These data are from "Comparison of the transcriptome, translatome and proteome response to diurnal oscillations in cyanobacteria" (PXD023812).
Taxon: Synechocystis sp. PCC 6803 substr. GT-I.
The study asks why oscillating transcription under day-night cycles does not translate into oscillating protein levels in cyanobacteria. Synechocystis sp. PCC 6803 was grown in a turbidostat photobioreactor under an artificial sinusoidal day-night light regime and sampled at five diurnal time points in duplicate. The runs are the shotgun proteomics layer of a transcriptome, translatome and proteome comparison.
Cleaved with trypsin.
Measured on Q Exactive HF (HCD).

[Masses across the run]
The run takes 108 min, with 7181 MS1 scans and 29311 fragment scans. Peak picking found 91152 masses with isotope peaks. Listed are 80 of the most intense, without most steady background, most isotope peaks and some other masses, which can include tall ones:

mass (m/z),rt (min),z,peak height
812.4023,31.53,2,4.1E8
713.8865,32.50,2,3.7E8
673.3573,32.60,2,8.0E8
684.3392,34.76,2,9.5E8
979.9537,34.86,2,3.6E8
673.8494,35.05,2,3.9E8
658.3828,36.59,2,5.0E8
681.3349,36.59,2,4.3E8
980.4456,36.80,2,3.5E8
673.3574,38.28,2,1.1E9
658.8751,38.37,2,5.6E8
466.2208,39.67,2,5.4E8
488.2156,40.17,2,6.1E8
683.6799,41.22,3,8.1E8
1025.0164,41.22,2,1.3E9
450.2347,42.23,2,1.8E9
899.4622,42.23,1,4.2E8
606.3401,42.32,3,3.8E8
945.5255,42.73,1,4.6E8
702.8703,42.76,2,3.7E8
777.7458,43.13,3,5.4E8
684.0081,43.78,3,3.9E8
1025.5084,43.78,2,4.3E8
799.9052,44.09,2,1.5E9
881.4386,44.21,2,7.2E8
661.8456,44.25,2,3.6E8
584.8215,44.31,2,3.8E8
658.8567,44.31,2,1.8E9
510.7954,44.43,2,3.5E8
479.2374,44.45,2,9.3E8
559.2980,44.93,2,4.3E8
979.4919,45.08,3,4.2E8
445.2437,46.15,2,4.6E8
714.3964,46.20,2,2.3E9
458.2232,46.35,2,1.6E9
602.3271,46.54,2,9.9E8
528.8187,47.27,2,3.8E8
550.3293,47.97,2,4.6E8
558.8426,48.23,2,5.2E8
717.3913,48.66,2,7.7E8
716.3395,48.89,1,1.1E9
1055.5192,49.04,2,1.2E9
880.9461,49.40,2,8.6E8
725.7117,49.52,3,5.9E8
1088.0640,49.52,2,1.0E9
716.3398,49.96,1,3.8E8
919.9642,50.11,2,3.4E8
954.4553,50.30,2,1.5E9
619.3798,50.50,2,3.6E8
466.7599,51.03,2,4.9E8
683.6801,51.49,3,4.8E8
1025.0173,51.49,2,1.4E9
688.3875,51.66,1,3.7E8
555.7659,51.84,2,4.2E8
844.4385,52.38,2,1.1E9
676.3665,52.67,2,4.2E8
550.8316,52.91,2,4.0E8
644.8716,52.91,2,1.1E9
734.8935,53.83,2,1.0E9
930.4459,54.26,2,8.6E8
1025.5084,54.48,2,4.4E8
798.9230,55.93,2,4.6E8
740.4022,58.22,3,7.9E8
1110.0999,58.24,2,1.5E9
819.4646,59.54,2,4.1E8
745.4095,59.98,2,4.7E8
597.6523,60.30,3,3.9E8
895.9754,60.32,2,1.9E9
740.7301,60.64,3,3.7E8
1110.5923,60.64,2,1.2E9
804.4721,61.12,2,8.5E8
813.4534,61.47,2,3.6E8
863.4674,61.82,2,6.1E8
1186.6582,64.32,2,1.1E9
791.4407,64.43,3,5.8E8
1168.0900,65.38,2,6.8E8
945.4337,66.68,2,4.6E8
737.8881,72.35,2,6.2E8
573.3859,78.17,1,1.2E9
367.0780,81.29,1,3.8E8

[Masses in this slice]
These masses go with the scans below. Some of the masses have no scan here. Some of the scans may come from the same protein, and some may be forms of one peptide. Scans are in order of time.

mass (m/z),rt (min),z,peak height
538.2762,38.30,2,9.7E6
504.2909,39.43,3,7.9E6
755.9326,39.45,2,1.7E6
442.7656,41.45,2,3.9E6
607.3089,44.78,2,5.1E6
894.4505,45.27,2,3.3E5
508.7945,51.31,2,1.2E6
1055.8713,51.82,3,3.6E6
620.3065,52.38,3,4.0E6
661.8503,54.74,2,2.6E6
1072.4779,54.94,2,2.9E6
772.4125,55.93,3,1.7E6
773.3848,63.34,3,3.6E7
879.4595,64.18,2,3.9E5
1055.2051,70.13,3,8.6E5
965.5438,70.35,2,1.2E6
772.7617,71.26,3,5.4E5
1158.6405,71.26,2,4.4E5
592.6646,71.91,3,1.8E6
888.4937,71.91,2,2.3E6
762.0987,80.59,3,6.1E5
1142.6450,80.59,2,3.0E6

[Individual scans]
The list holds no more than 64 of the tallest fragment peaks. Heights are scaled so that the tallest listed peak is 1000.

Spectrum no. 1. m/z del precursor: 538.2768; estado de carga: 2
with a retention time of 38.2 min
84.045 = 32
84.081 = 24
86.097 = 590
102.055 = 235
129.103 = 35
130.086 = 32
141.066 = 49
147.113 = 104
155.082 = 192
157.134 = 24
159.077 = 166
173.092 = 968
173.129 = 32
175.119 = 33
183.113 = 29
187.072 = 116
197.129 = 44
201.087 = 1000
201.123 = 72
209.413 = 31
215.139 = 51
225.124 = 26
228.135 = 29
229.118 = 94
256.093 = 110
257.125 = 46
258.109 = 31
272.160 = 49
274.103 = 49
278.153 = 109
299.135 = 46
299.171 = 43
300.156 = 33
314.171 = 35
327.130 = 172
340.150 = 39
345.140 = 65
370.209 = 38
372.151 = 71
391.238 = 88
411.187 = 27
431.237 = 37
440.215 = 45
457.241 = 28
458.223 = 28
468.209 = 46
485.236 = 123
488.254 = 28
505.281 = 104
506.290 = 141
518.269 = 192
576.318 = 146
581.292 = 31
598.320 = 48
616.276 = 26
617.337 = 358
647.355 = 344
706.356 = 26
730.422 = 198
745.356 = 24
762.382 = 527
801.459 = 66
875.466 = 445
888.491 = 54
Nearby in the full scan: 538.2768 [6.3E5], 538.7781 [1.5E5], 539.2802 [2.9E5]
Ion assignments: 147.11 y1 +K | 278.15 y2 +M | 391.24 y3 +L | 505.28 y4 +N | 576.32 y5 +A | 647.36 y6 +A | 762.38 y7 +D | 875.47 y8 +L | 201.09 b2 +AE | 314.17 b3 +L | 129.10 y1-H2O | 130.09 y1-NH3 | 488.25 y4-NH3 | 745.36 y7-NH3 | 411.19 b4-H2O | 173.09 a2 | 159.08 int DA-CO | 187.07 int DA | 201.12 int LD-CO | 228.14 int NL | 229.12 int LD | 257.13 int AAN | 258.11 int DAA | 299.17 int ANL | 300.16 int LDA | 370.21 int AANL | 372.15 int DAAN | 84.05 E-H2O immonium | 84.08 K-NH3 immonium | 86.10 L/I immonium | 102.06 E immonium
Top hit: AELDAANLMK (confident, 99%)
From: Ribose-5-phosphate isomerase A (rpiA, Q55766)

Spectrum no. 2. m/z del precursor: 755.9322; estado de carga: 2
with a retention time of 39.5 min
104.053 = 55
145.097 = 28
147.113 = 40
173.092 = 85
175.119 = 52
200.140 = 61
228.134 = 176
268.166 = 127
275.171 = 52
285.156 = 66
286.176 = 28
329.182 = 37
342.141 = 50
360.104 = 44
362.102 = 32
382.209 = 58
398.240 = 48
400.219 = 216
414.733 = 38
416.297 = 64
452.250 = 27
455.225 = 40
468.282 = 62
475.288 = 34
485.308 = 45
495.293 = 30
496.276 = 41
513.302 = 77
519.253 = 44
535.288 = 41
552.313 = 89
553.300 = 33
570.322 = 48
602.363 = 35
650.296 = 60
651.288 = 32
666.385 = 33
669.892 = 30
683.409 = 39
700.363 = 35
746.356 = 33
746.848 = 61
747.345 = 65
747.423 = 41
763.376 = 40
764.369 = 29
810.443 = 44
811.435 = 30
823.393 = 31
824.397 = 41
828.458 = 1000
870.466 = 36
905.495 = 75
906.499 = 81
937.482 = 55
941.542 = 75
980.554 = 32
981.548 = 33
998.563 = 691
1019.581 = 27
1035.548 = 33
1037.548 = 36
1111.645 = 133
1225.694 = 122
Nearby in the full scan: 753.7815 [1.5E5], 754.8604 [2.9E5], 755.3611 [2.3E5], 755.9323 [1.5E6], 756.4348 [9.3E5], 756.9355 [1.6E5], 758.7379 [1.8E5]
Ion assignments: 147.11 y1 +K | 416.30 y3 +RI | 602.36 y5 +AD | 828.46 y7 +PE | 414.73 y7++ | 941.54 y8 +I | 998.56 y9 +G | 1111.65 y10 +I | 1225.69 y11 +N | 669.89 y12++ +I | 173.09 b2 +AT | 286.18 b3 +I | 400.22 b4 +N | 513.30 b5 +I | 570.32 b6 +G | 683.41 b7 +I | 810.44 y7-H2O | 811.44 y7-NH3 | 268.17 b3-H2O | 382.21 b4-H2O | 495.29 b5-H2O | 496.28 b5-NH3 | 552.31 b6-H2O | 553.30 b6-NH3 | 666.39 b7-NH3 | 145.10 a2 | 485.31 a5 | 747.42 prec-NH3++ | 200.14 int IN-CO | 228.13 int IN | 285.16 int NIG | 329.18 int TIN | 398.24 int INIG
Top hit: ATINIGIPEADRIK (confident, 99%)
From: Protein MrgA (mrgA, P73321)

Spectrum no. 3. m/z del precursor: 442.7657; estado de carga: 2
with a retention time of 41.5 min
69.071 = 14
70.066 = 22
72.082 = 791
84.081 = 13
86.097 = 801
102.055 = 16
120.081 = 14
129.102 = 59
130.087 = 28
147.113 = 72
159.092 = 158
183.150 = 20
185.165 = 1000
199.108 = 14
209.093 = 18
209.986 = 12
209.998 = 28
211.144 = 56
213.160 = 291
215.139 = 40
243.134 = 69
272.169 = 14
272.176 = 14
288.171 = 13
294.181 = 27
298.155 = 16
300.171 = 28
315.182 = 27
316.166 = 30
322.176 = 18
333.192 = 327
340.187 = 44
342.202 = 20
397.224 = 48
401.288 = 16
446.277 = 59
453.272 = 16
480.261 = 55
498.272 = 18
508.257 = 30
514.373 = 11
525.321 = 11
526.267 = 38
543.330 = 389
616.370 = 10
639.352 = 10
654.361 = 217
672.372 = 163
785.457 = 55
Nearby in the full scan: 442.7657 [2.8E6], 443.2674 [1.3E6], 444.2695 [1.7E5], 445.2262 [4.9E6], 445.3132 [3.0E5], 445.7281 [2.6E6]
Ion assignments: 147.11 y1 +K | 333.19 y2 +W | 446.28 y3 +L | 543.33 y4 +P | 272.17 y4++ | 672.37 y5 +E | 785.46 y6 +I | 213.16 b2 +VI | 342.20 b3 +E | 129.10 y1-H2O | 130.09 y1-NH3 | 315.18 y2-H2O | 316.17 y2-NH3 | 525.32 y4-H2O | 654.36 y5-H2O | 185.17 a2 | 183.15 int PL-CO | 211.14 int PL | 215.14 int IE-CO | 243.13 int IE | 272.18 int LW-CO | 300.17 int LW | 322.18 int IEP-H2O | 340.19 int IEP | 397.22 int PLW | 453.27 int IEPL | 526.27 int EPLW | 70.07 P immonium | 72.08 V immonium | 84.08 K-NH3 immonium | 86.10 L/I immonium | 102.06 E immonium | 159.09 W immonium
Top hit: VIEPLWK (confident, 99%)
From: Sll0023 protein (sll0023, Q55658)

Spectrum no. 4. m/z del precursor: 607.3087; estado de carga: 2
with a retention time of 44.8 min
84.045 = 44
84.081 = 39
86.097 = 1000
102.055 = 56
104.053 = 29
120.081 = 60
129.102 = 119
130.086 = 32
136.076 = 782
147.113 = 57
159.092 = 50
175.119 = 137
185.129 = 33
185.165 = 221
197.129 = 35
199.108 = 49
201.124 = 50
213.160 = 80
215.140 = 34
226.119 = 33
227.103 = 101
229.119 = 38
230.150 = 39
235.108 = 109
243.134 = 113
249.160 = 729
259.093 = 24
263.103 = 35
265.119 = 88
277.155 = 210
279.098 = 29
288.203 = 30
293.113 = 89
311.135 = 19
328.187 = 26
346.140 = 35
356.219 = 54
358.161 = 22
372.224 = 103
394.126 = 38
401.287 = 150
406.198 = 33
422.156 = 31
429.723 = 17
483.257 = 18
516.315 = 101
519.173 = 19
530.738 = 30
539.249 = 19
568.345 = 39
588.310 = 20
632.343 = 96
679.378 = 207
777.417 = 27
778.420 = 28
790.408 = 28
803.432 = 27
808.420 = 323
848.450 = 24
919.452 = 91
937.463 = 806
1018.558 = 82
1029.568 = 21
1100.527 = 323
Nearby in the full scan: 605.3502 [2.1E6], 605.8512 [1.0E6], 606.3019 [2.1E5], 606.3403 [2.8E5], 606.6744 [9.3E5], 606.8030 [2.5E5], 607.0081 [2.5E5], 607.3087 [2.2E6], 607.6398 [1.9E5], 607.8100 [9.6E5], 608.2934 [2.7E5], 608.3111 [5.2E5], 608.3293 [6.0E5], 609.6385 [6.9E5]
Ion assignments: 175.12 y1 +R | 288.20 y2 +L | 401.29 y3 +L | 516.32 y4 +D | 679.38 y5 +Y | 808.42 y6 +E | 937.46 y7 +E | 1100.53 y8 +Y | 277.16 b2 +IY | 406.20 b3 +E | 790.41 y6-H2O | 919.45 y7-H2O | 249.16 a2 | 201.12 int DL-CO | 229.12 int DL | 259.09 int EE | 265.12 int YE-CO | 279.10 int YD | 293.11 int YE | 422.16 int YEE | 84.05 E-H2O immonium | 86.10 L/I immonium | 102.06 E immonium | 136.08 Y immonium
Top hit: IYEEYDLLR (confident, 99%)
From: Sll0023 protein (sll0023, Q55658)

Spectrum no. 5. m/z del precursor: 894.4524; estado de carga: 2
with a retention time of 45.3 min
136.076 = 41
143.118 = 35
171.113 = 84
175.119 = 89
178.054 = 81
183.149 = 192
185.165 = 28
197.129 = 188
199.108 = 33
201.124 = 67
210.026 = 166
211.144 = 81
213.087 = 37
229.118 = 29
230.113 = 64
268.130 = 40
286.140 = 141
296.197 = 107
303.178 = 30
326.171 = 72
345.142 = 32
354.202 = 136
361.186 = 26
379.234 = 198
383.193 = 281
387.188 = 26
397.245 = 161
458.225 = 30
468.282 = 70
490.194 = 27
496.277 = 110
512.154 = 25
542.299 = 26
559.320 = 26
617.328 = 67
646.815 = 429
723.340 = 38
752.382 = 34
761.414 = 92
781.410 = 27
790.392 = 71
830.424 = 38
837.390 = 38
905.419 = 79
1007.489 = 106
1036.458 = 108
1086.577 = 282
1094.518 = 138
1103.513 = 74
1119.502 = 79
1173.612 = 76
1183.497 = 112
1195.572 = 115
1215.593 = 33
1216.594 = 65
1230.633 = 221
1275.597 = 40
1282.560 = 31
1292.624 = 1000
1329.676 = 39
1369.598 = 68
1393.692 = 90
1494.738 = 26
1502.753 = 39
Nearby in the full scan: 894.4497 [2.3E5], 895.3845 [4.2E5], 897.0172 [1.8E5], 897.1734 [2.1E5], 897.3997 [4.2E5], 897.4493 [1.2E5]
Ion assignments: 175.12 y1 +R | 303.18 y2 +Q | 723.34 y5 +YQE | 837.39 y6 +N | 1007.49 y8 +IG | 1094.52 y9 +S | 1195.57 y10 +T | 1292.62 y11 +P | 646.82 y11++ | 1502.75 y13 +PL | 171.11 b2 +GL | 286.14 b3 +D | 383.19 b4 +P | 496.28 b5 +L | 781.41 b8 +PTS | 1275.60 y11-NH3 | 268.13 b3-H2O | 143.12 a2 | 468.28 a5 | 183.15 int PL-CO | 199.11 int PT | 201.12 int SI | 211.14 int PL | 213.09 int DP | 229.12 int LD | 326.17 int LDP | 136.08 Y immonium
Top hit: GLDPLPTSIGNYQEQR (confident, 99%)
From: Cobyric acid synthase (cobQ, Q55860)

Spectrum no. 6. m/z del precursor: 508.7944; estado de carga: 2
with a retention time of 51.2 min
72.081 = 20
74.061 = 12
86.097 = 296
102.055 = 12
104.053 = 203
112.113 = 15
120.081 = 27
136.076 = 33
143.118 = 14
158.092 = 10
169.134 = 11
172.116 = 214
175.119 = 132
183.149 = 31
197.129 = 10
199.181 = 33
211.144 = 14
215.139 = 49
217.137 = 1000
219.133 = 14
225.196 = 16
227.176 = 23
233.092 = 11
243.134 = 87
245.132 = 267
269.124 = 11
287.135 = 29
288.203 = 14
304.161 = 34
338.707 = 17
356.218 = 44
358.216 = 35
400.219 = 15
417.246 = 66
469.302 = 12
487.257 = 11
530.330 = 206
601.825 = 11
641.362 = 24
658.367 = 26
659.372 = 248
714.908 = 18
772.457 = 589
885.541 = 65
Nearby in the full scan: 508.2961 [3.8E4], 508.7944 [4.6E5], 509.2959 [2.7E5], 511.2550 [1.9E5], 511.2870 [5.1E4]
Ion assignments: 175.12 y1 +R | 304.16 y2 +E | 417.25 y3 +I | 530.33 y4 +L | 659.37 y5 +E | 772.46 y6 +L | 885.54 y7 +I | 245.13 b2 +MI | 358.22 b3 +L | 487.26 b4 +E | 158.09 y1-NH3 | 287.14 y2-NH3 | 400.22 y3-NH3 | 641.36 y5-H2O | 217.14 a2 | 199.18 int IL-CO | 215.14 int LE-CO | 227.18 int IL | 243.13 int LE | 356.22 int ILE | 469.30 int ILEL | 86.10 L/I immonium | 102.06 E immonium | 104.05 M immonium
Top hit: MILELIER (confident, 99%)
From: Putative cell division topological specificity factor (minE, Q55899)

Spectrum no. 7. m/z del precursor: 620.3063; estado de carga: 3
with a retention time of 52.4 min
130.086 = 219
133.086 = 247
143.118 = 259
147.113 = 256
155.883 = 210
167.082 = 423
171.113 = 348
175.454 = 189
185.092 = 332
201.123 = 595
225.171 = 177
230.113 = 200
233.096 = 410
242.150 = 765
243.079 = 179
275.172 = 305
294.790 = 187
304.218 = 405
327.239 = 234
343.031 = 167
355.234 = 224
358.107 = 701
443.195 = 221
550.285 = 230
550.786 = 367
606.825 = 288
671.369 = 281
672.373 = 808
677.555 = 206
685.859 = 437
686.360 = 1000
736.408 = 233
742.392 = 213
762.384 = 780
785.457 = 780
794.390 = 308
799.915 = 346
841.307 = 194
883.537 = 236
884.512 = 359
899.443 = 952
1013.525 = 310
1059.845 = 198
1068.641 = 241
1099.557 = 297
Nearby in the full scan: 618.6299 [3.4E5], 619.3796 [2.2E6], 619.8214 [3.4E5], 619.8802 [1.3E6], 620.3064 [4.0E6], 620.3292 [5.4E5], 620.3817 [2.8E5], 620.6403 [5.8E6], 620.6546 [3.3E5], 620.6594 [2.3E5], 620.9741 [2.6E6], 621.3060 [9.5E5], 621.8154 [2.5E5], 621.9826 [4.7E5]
Ion assignments: 147.11 y1 +K | 275.17 y3 +GA | 762.38 y8 | 899.44 y9 +H | 1099.56 y11 +SL | 550.29 y11++ | 606.83 y12++ +L | 685.86 y14++ +SA | 799.92 y16++ +DL | 130.09 y1-NH3 | 201.12 y2-NH3 | 243.08 b2-H2O | 358.11 b3-H2O | 233.10 a2 | 242.15 int GLA
Top hit: EMDLSALSLHGLAMDGAK (confident, 99%)
From: Uncharacterized protein slr1152 (slr1152, P74221)

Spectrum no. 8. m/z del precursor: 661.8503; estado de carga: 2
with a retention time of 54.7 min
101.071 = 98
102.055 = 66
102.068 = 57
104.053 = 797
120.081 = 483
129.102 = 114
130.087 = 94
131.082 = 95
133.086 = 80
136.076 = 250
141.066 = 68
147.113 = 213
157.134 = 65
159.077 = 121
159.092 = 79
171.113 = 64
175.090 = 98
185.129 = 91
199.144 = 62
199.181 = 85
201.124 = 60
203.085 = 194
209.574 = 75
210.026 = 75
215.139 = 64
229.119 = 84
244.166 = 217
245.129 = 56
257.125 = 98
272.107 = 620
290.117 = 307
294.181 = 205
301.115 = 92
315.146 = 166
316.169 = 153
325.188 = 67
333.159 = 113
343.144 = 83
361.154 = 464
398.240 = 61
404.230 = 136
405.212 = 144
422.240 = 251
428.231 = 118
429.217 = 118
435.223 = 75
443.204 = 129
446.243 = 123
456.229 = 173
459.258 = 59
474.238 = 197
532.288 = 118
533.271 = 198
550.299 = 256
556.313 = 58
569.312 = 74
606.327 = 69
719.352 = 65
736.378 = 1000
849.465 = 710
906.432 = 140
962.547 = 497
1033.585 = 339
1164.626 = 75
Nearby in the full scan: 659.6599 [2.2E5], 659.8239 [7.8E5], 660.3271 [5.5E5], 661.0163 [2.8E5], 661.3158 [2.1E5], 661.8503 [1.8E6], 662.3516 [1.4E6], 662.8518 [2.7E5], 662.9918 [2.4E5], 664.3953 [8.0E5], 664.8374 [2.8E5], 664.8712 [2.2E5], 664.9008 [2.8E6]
Ion assignments: 147.11 y1 +K | 294.18 y2 +F | 422.24 y3 +Q | 550.30 y4 +Q | 736.38 y5 +W | 849.47 y6 +I | 962.55 y7 +L | 1033.59 y8 +A | 1164.63 y9 +M | 159.08 b2 +GT | 290.12 b3 +M | 361.15 b4 +A | 474.24 b5 +L | 129.10 y1-H2O | 130.09 y1-NH3 | 404.23 y3-H2O | 405.21 y3-NH3 | 532.29 y4-H2O | 533.27 y4-NH3 | 719.35 y5-NH3 | 141.07 b2-H2O | 272.11 b3-H2O | 343.14 b4-H2O | 456.23 b5-H2O | 569.31 b6-H2O | 131.08 a2 | 333.16 a4 | 446.24 a5 | 157.13 int AL-CO | 175.09 int MA-CO | 185.13 int AL | 203.09 int MA | 257.13 int QQ | 315.15 int WQ | 316.17 int MAL | 428.23 int IWQ | 443.20 int WQQ | 101.07 Q immonium | 104.05 M immonium | 120.08 F immonium | 159.09 W immonium
Top hit: GTMALIWQQFK (confident, 99%)
From: Sll0023 protein (sll0023, Q55658)
Likely co-fragmented peptide: ADNMVVVEAFGDQFSQPK/3 at m/z 661.32, with 244.17 y2 | 301.12 b3 | 459.26 y4 | 606.33 y5 | 906.43 y8

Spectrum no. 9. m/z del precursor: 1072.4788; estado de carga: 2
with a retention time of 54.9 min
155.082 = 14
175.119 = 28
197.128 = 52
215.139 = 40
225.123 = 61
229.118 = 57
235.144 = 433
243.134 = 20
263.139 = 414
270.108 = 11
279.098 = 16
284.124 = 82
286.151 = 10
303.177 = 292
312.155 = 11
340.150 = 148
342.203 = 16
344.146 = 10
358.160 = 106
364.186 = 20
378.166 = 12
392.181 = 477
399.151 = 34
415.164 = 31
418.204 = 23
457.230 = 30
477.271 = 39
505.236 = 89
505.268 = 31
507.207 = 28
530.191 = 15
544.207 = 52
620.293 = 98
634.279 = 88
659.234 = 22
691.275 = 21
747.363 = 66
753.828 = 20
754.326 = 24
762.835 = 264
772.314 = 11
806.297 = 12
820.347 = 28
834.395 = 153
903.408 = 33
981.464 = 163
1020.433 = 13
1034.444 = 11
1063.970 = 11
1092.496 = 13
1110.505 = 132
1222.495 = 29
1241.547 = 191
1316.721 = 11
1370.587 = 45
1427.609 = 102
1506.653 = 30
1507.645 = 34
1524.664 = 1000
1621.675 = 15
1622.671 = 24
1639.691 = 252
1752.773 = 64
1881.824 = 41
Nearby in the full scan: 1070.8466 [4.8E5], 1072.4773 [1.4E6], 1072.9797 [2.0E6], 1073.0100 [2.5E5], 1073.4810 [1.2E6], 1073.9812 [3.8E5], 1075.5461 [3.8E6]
Ion assignments: 175.12 y1 +R | 303.18 y2 +Q | 418.20 y3 +D | 505.24 y4 +S | 634.28 y5 +E | 747.36 y6 +L | 834.40 y7 +S | 981.46 y8 +F | 1110.51 y9 +E | 1241.55 y10 +M | 1370.59 y11 +E | 1427.61 y12 +G | 1524.66 y13 +P | 762.84 y13++ | 820.35 y14++ +D | 1752.77 y15 +I | 1881.82 y16 +E | 263.14 b2 +YV | 392.18 b3 +E | 505.27 b4 +I | 620.29 b5 +D | 903.41 b8 +PGE | 1034.44 b9 +M | 286.15 y2-NH3 | 1092.50 y9-H2O | 1506.65 y13-H2O | 1507.65 y13-NH3 | 753.83 y13-H2O++ | 754.33 y13-NH3++ | 1621.68 y14-H2O | 1622.67 y14-NH3 | 235.14 a2 | 364.19 a3 | 477.27 a4 | 1063.97 prec-NH3++ | 155.08 int PG | 215.14 int EI-CO | 225.12 int EI-H2O | 229.12 int VE | 243.13 int EI | 270.11 int DPG | 284.12 int PGE | 340.15 int EID-H2O | 342.20 int VEI | 358.16 int EID | 399.15 int DPGE | 415.16 int PGEM | 457.23 int VEID | 544.21 int PGEME | 691.28 int PGEMEF
Top hit: YVEIDPGEMEFSLESDQR (confident, 99%)
From: Putative cell division topological specificity factor (minE, Q55899)

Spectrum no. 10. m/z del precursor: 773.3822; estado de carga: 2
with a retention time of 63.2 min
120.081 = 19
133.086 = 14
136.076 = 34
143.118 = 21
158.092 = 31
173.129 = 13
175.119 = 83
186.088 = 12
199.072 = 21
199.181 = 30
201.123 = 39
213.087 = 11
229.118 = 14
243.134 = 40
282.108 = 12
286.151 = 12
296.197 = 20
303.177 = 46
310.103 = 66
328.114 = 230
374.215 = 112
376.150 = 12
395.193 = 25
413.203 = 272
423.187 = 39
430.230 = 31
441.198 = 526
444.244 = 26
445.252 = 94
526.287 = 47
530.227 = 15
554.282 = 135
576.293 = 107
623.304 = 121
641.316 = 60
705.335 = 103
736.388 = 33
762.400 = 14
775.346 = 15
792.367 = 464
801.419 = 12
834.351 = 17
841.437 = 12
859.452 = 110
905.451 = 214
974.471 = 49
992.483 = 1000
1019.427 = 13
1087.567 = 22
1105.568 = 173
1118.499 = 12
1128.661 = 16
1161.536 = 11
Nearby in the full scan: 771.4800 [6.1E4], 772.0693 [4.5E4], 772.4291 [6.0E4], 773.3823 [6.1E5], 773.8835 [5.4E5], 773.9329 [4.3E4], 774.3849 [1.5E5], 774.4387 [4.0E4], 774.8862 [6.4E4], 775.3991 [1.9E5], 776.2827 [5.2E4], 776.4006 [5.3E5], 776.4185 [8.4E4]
Ion assignments: 175.12 y1 +R | 303.18 y2 +Q | 374.22 y3 +A | 445.25 y4 +A | 576.29 y5 +M | 705.34 y6 +E | 792.37 y7 +S | 905.45 y8 +L | 992.48 y9 +S | 1105.57 y10 +I | 199.07 b2 +(-17.03)-QS | 328.11 b3 +E | 441.20 b4 +L | 554.28 b5 +I | 641.32 b6 +S | 841.44 b8 +LS | 158.09 y1-NH3 | 286.15 y2-NH3 | 775.35 y7-NH3 | 974.47 y9-H2O | 1087.57 y10-H2O | 310.10 b3-H2O | 423.19 b4-H2O | 623.30 b6-H2O | 736.39 b7-H2O | 413.20 a4 | 526.29 a5 | 173.13 int IS-CO | 201.12 int IS | 243.13 int EL
Top hit: (-17.03)-QSELISLSEMAAQR (confident, 99%)
From: Slr1472 protein (slr1472, P74156)
Likely co-fragmented peptide: NAPYDTVEEVLDIPGLSETQK/3 at m/z 773.38, with 186.09 b2 | 762.40 y7 | 859.45 y8 | 1019.43 b9 | 1118.50 b10

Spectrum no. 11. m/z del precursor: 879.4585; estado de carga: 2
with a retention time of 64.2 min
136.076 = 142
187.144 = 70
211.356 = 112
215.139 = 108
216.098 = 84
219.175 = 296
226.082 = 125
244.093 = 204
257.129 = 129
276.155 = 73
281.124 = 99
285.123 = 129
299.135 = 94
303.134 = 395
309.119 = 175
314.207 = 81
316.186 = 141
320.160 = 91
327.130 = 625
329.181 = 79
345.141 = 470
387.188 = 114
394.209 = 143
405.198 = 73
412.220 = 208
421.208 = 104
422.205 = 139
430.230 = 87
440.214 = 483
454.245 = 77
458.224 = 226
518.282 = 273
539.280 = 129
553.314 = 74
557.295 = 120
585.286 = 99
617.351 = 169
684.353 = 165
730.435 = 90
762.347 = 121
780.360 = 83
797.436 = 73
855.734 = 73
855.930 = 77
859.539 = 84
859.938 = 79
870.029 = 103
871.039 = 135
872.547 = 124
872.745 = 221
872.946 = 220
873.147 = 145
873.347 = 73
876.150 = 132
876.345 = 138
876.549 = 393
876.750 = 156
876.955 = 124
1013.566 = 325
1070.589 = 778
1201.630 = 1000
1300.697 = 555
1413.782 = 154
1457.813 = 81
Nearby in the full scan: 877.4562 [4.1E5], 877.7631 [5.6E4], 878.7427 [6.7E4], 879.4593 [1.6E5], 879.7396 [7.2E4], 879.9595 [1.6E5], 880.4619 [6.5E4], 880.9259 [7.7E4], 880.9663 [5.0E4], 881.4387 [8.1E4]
Ion assignments: 276.16 y2 +EK | 405.20 y3 +E | 518.28 y4 +I | 617.35 y5 +V | 730.44 y6 +L | 1013.57 y8 +PW | 1070.59 y9 +G | 1201.63 y10 +M | 1300.70 y11 +V | 1413.78 y12 +L | 244.09 b2 +EN | 345.14 b3 +T | 458.22 b4 +L | 557.30 b5 +V | 387.19 y3-H2O | 226.08 b2-H2O | 327.13 b3-H2O | 440.21 b4-H2O | 539.28 b5-H2O | 216.10 a2 | 430.23 a4 | 187.14 int TL-CO | 215.14 int TL | 314.21 int TLV | 329.18 int NTL | 454.25 int GPWL
Top hit: ENTLVMGPWLVIEEK (confident, 99%)
From: Slr1472 protein (slr1472, P74156)

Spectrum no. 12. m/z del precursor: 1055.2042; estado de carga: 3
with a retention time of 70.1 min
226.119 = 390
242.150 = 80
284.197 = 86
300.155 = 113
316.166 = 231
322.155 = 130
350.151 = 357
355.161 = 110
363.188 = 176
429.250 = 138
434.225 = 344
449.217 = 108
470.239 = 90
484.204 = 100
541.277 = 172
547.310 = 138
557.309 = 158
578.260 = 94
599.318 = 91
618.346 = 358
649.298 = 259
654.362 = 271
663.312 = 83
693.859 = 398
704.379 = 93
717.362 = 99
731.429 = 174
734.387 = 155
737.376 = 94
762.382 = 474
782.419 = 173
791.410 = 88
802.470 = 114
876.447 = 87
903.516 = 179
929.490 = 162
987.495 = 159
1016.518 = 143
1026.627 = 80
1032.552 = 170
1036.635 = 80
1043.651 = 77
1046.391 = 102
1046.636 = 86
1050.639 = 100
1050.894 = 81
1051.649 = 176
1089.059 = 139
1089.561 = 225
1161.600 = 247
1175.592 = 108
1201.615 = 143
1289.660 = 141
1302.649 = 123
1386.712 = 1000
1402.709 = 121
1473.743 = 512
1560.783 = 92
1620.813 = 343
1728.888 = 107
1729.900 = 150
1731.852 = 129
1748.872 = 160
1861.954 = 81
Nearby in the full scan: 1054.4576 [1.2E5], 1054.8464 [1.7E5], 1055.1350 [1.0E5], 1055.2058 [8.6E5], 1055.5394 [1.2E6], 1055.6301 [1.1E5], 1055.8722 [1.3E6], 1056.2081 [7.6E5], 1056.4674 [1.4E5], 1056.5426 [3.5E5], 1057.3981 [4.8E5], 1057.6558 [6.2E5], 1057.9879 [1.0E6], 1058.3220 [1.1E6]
Ion assignments: 363.19 y3 +SEK | 434.23 y4 +A | 547.31 y5 +I | 618.35 y6 +A | 731.43 y7 +I | 802.47 y8 +A | 903.52 y9 +T | 1032.55 y10 +E | 1161.60 y11 +E | 1289.66 y12 +Q | 1386.71 y13 +P | 693.86 y13++ | 1473.74 y14 +S | 737.38 y14++ | 1620.81 y15 +F | 1748.87 y16 +Q | 1861.95 y17 +I | 1089.06 y20++ +PFA | 1201.62 y22++ +PQ | 350.15 b2 +YW | 449.22 b3 +V | 578.26 b4 +E | 649.30 b5 +A | 762.38 b6 +L | 987.50 b8 +PQ | 1302.65 b11 +PFA | 1731.85 y16-NH3 | 322.16 a2 | 734.39 a6 | 226.12 int PQ | 242.15 int IQ | 300.16 int VEA | 316.17 int PFA | 355.16 int PQE | 429.25 int PFAI | 470.24 int PQPF | 484.20 int PQEE | 541.28 int PQPFA | 557.31 int PFAIQ | 654.36 int PQPFAI | 704.38 int PFAIQF | 1089.56 y20++ iso1
Top hit: YWVEALPQPFAIQFSPQEETAIAIASEK (confident, 99%)
From: Sll0023 protein (sll0023, Q55658)

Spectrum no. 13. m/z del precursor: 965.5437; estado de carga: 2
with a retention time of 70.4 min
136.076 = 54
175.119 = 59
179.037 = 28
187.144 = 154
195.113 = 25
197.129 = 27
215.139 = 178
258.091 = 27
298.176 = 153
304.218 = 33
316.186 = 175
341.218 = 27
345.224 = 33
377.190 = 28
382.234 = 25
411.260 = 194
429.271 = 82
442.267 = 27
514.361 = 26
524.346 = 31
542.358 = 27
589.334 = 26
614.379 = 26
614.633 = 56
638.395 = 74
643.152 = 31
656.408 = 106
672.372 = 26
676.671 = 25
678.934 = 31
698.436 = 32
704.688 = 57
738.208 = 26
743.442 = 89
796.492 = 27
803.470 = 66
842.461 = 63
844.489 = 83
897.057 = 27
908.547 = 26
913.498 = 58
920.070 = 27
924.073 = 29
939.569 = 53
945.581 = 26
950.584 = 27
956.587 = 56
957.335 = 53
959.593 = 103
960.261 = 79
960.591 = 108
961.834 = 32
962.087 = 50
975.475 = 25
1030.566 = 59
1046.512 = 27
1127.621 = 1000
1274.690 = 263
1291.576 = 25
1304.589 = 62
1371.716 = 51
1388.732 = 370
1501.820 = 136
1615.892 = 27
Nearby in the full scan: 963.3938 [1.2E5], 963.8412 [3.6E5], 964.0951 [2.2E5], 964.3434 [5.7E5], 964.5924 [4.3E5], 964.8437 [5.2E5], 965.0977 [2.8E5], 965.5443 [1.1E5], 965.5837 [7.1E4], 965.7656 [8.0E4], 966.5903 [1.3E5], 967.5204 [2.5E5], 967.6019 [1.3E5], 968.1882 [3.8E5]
Ion assignments: 175.12 y1 +R | 345.22 y3 +GI | 743.44 y7 | 844.49 y8 +T | 1030.57 y9 +W | 1127.62 y10 +P | 1388.73 y12 +NF | 1501.82 y13 +L | 215.14 b2 +TI | 316.19 b3 +T | 429.27 b4 +L | 542.36 b5 +L | 803.47 b7 +NF | 1274.69 b11 | 197.13 b2-H2O | 298.18 b3-H2O | 411.26 b4-H2O | 524.35 b5-H2O | 638.40 b6-H2O | 187.14 a2 | 514.36 a5 | 341.22 int LLN | 442.27 int TLLN
Top hit: TITLLNFPWTSPTLGIR (confident, 99%)
From: Slr1752 protein (slr1752, P73459)

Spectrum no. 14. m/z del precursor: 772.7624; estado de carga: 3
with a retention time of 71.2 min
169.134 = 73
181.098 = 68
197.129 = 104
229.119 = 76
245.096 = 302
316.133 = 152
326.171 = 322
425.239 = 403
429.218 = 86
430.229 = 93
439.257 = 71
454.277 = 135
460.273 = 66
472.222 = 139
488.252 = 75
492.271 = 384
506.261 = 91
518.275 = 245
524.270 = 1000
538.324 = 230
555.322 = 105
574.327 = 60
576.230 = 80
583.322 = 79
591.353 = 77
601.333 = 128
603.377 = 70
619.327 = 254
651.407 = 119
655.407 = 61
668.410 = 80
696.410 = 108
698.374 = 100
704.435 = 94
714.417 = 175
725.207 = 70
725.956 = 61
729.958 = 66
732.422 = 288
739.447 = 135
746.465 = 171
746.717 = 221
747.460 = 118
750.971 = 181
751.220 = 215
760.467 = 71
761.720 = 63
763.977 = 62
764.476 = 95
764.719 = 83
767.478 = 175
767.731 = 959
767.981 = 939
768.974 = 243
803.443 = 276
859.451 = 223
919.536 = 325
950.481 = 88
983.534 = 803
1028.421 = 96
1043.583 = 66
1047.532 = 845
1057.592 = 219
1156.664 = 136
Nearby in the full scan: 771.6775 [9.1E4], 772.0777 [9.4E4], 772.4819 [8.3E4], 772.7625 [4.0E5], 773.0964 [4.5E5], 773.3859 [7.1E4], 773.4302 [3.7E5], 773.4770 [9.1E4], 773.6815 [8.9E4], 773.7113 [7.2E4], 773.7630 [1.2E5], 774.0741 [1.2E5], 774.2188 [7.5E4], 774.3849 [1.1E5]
Ion assignments: 518.28 y4 | 619.33 y5 +T | 803.44 y7 +AL | 950.48 y8 +M(+15.99) | 1047.53 y9 +P | 524.27 y9++ | 506.26 b5 | 732.42 b7 +LL | 1057.59 b10 +PVE | 1156.66 b11 +V | 454.28 y4-CH4SO | 555.32 y5-CH4SO | 668.41 y6-CH4SO | 739.45 y7-CH4SO | 983.53 y9-CH4SO | 492.27 y9-CH4SO++ | 488.25 b5-H2O | 601.33 b6-H2O | 714.42 b7-H2O | 704.44 a7 | 316.13 int PM(+15.99)A | 326.17 int PVE | 425.24 int PVEV | 429.22 int IPM(+15.99)A | 439.26 int LPVE | 538.32 int PVEVI
Top hit: LGSTFLLPVEVIPM(+15.99)ALTPVM(+15.99)R (probable, 90%)
From: Ribose-5-phosphate isomerase A (rpiA, Q55766)

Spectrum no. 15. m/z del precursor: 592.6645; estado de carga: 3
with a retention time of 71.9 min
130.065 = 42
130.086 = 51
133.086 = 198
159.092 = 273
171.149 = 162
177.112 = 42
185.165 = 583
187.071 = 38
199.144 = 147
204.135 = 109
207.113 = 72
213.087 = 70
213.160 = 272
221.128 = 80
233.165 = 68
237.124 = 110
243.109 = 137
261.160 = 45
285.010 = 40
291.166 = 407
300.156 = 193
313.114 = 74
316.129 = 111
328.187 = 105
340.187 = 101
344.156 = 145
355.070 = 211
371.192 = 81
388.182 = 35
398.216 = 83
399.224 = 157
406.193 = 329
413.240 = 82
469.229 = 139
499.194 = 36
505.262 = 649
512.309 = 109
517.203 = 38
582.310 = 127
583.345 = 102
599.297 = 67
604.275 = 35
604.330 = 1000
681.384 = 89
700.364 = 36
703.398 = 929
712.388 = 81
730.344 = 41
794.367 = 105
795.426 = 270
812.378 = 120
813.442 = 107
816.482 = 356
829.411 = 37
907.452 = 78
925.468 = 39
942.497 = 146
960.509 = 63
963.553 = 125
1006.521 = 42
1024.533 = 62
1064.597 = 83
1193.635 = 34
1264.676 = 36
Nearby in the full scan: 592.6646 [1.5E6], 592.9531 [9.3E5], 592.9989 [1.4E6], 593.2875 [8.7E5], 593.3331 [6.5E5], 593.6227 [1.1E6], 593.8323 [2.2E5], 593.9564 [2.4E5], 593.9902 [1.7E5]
Ion assignments: 204.14 y2 +GK | 291.17 y3 +S | 406.19 y4 +D | 505.26 y5 +V | 604.33 y6 +V | 703.40 y7 +V | 816.48 y8 +L | 963.55 y9 +F | 1064.60 y10 +T | 1193.64 y11 +E | 1264.68 y12 +A | 213.16 b2 +IV | 328.19 b3 +D | 399.22 b4 +A | 512.31 b5 +L | 583.35 b6 +A | 712.39 b7 +E | 813.44 b8 +T | 960.51 b9 +F | 130.09 y1-NH3 | 388.18 y4-H2O | 795.43 b8-H2O | 942.50 b9-H2O | 185.17 a2 | 171.15 int VV-CO | 187.07 int DA | 199.14 int VV | 233.17 int FL-CO | 261.16 int FL | 300.16 int DAL | 371.19 int DALA | 413.24 int VVVD
Top hit: IVDALAETFLVVVDSGK (confident, 99%)
From: Ribose-5-phosphate isomerase A (rpiA, Q55766)

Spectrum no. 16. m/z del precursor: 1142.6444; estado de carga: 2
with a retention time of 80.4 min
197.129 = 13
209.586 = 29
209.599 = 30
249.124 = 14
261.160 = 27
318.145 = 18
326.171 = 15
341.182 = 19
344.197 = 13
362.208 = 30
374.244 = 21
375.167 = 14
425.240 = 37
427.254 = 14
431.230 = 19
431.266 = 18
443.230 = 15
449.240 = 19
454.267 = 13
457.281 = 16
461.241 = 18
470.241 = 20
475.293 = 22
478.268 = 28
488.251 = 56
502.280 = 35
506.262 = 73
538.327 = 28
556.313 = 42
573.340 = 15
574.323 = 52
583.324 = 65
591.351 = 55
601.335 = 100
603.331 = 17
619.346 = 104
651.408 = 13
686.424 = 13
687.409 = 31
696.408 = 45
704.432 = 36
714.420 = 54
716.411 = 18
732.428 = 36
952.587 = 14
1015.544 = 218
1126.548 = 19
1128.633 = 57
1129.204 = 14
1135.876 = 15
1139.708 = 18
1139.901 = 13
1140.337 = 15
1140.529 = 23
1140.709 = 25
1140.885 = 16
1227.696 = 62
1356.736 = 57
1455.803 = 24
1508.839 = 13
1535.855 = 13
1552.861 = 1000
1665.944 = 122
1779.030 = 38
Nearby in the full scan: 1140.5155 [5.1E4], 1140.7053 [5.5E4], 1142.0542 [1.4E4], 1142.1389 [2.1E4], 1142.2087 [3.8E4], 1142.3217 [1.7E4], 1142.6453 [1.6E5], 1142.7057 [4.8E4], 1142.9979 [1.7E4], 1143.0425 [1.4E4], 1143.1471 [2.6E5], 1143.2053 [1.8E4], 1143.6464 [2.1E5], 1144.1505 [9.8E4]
Relative to scan 14, the neutral mass is about 31.99 Da lighter. Recurring here: that scan's b5 and b7. Shifted by that mass: scan 14's y9 to 1015.54.
Ion assignments: 502.28 y4 | 603.33 y5 +T | 716.41 y6 +L | 1015.54 y9 +PMA | 1128.63 y10 +I | 1227.70 y11 +V | 1356.74 y12 +E | 1455.80 y13 +V | 1552.86 y14 +P | 1665.94 y15 +L | 1779.03 y16 +L | 506.26 b5 | 619.35 b6 +L | 732.43 b7 +L | 341.18 b4-H2O | 488.25 b5-H2O | 601.34 b6-H2O | 714.42 b7-H2O | 478.27 a5 | 591.35 a6 | 704.43 a7 | 197.13 int PV | 249.12 int TF | 261.16 int FL | 326.17 int PVE | 344.20 int TFL-H2O | 362.21 int TFL | 374.24 int FLL | 425.24 int PVEV | 449.24 int STFL | 475.29 int TFLL | 538.33 int PVEVI
Top hit: LGSTFLLPVEVIPMALTPVMR (confident, 99%)
From: Ribose-5-phosphate isomerase A (rpiA, Q55766)

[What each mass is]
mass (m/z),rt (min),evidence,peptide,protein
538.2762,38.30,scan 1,AELDAANLMK,rpiA
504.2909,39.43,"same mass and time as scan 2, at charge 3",ATINIGIPEADRIK,mrgA
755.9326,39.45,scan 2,ATINIGIPEADRIK,mrgA
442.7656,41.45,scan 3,VIEPLWK,Sll0023 protein (Q55658)
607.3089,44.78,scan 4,IYEEYDLLR,Sll0023 protein (Q55658)
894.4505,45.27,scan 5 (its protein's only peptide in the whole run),GLDPLPTSIGNYQEQR,cobQ (rests on one peptide)
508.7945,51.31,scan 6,MILELIER,minE
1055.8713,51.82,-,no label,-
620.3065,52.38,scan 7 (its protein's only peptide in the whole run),EMDLSALSLHGLAMDGAK,slr1152 (rests on one peptide)
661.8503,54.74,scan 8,GTMALIWQQFK,Sll0023 protein (Q55658)
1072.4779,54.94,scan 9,YVEIDPGEMEFSLESDQR,minE
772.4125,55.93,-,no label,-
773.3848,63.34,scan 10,(-17.03)-QSELISLSEMAAQR,Slr1472 protein (P74156)
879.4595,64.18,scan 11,ENTLVMGPWLVIEEK,Slr1472 protein (P74156)
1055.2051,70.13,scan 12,YWVEALPQPFAIQFSPQEETAIAIASEK,Sll0023 protein (Q55658)
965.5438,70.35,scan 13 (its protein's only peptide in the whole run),TITLLNFPWTSPTLGIR,Slr1752 protein (P73459) (rests on one peptide)
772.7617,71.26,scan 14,LGSTFLLPVEVIPM(+15.99)ALTPVM(+15.99)R,rpiA
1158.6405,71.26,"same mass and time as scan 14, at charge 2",LGSTFLLPVEVIPM(+15.99)ALTPVM(+15.99)R,rpiA
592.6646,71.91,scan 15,IVDALAETFLVVVDSGK,rpiA
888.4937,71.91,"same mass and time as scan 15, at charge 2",IVDALAETFLVVVDSGK,rpiA
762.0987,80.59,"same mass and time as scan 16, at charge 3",LGSTFLLPVEVIPMALTPVMR,rpiA
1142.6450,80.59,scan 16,LGSTFLLPVEVIPMALTPVMR,rpiA

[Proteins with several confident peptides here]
- Scans 1, 14, 15 and 16: 3 peptides of Ribose-5-phosphate isomerase A (rpiA, Q55766). These scans cover residues 2-11, 113-129 and 134-154 of its 235 residues.
- Scans 3, 4, 8 and 12: 4 peptides of Sll0023 protein (sll0023, Q55658). These scans cover residues 33-60, 185-193, 300-306 and 313-323 of its 447 residues.
- Scans 6 and 9: 2 peptides of Putative cell division topological specificity factor (minE, Q55899). These scans cover residues 1-8 and 55-72 of its 97 residues.
- Scans 10 and 11: 2 peptides of Slr1472 protein (slr1472, P74156). These scans cover residues 32-46 and 101-114 of its 164 residues.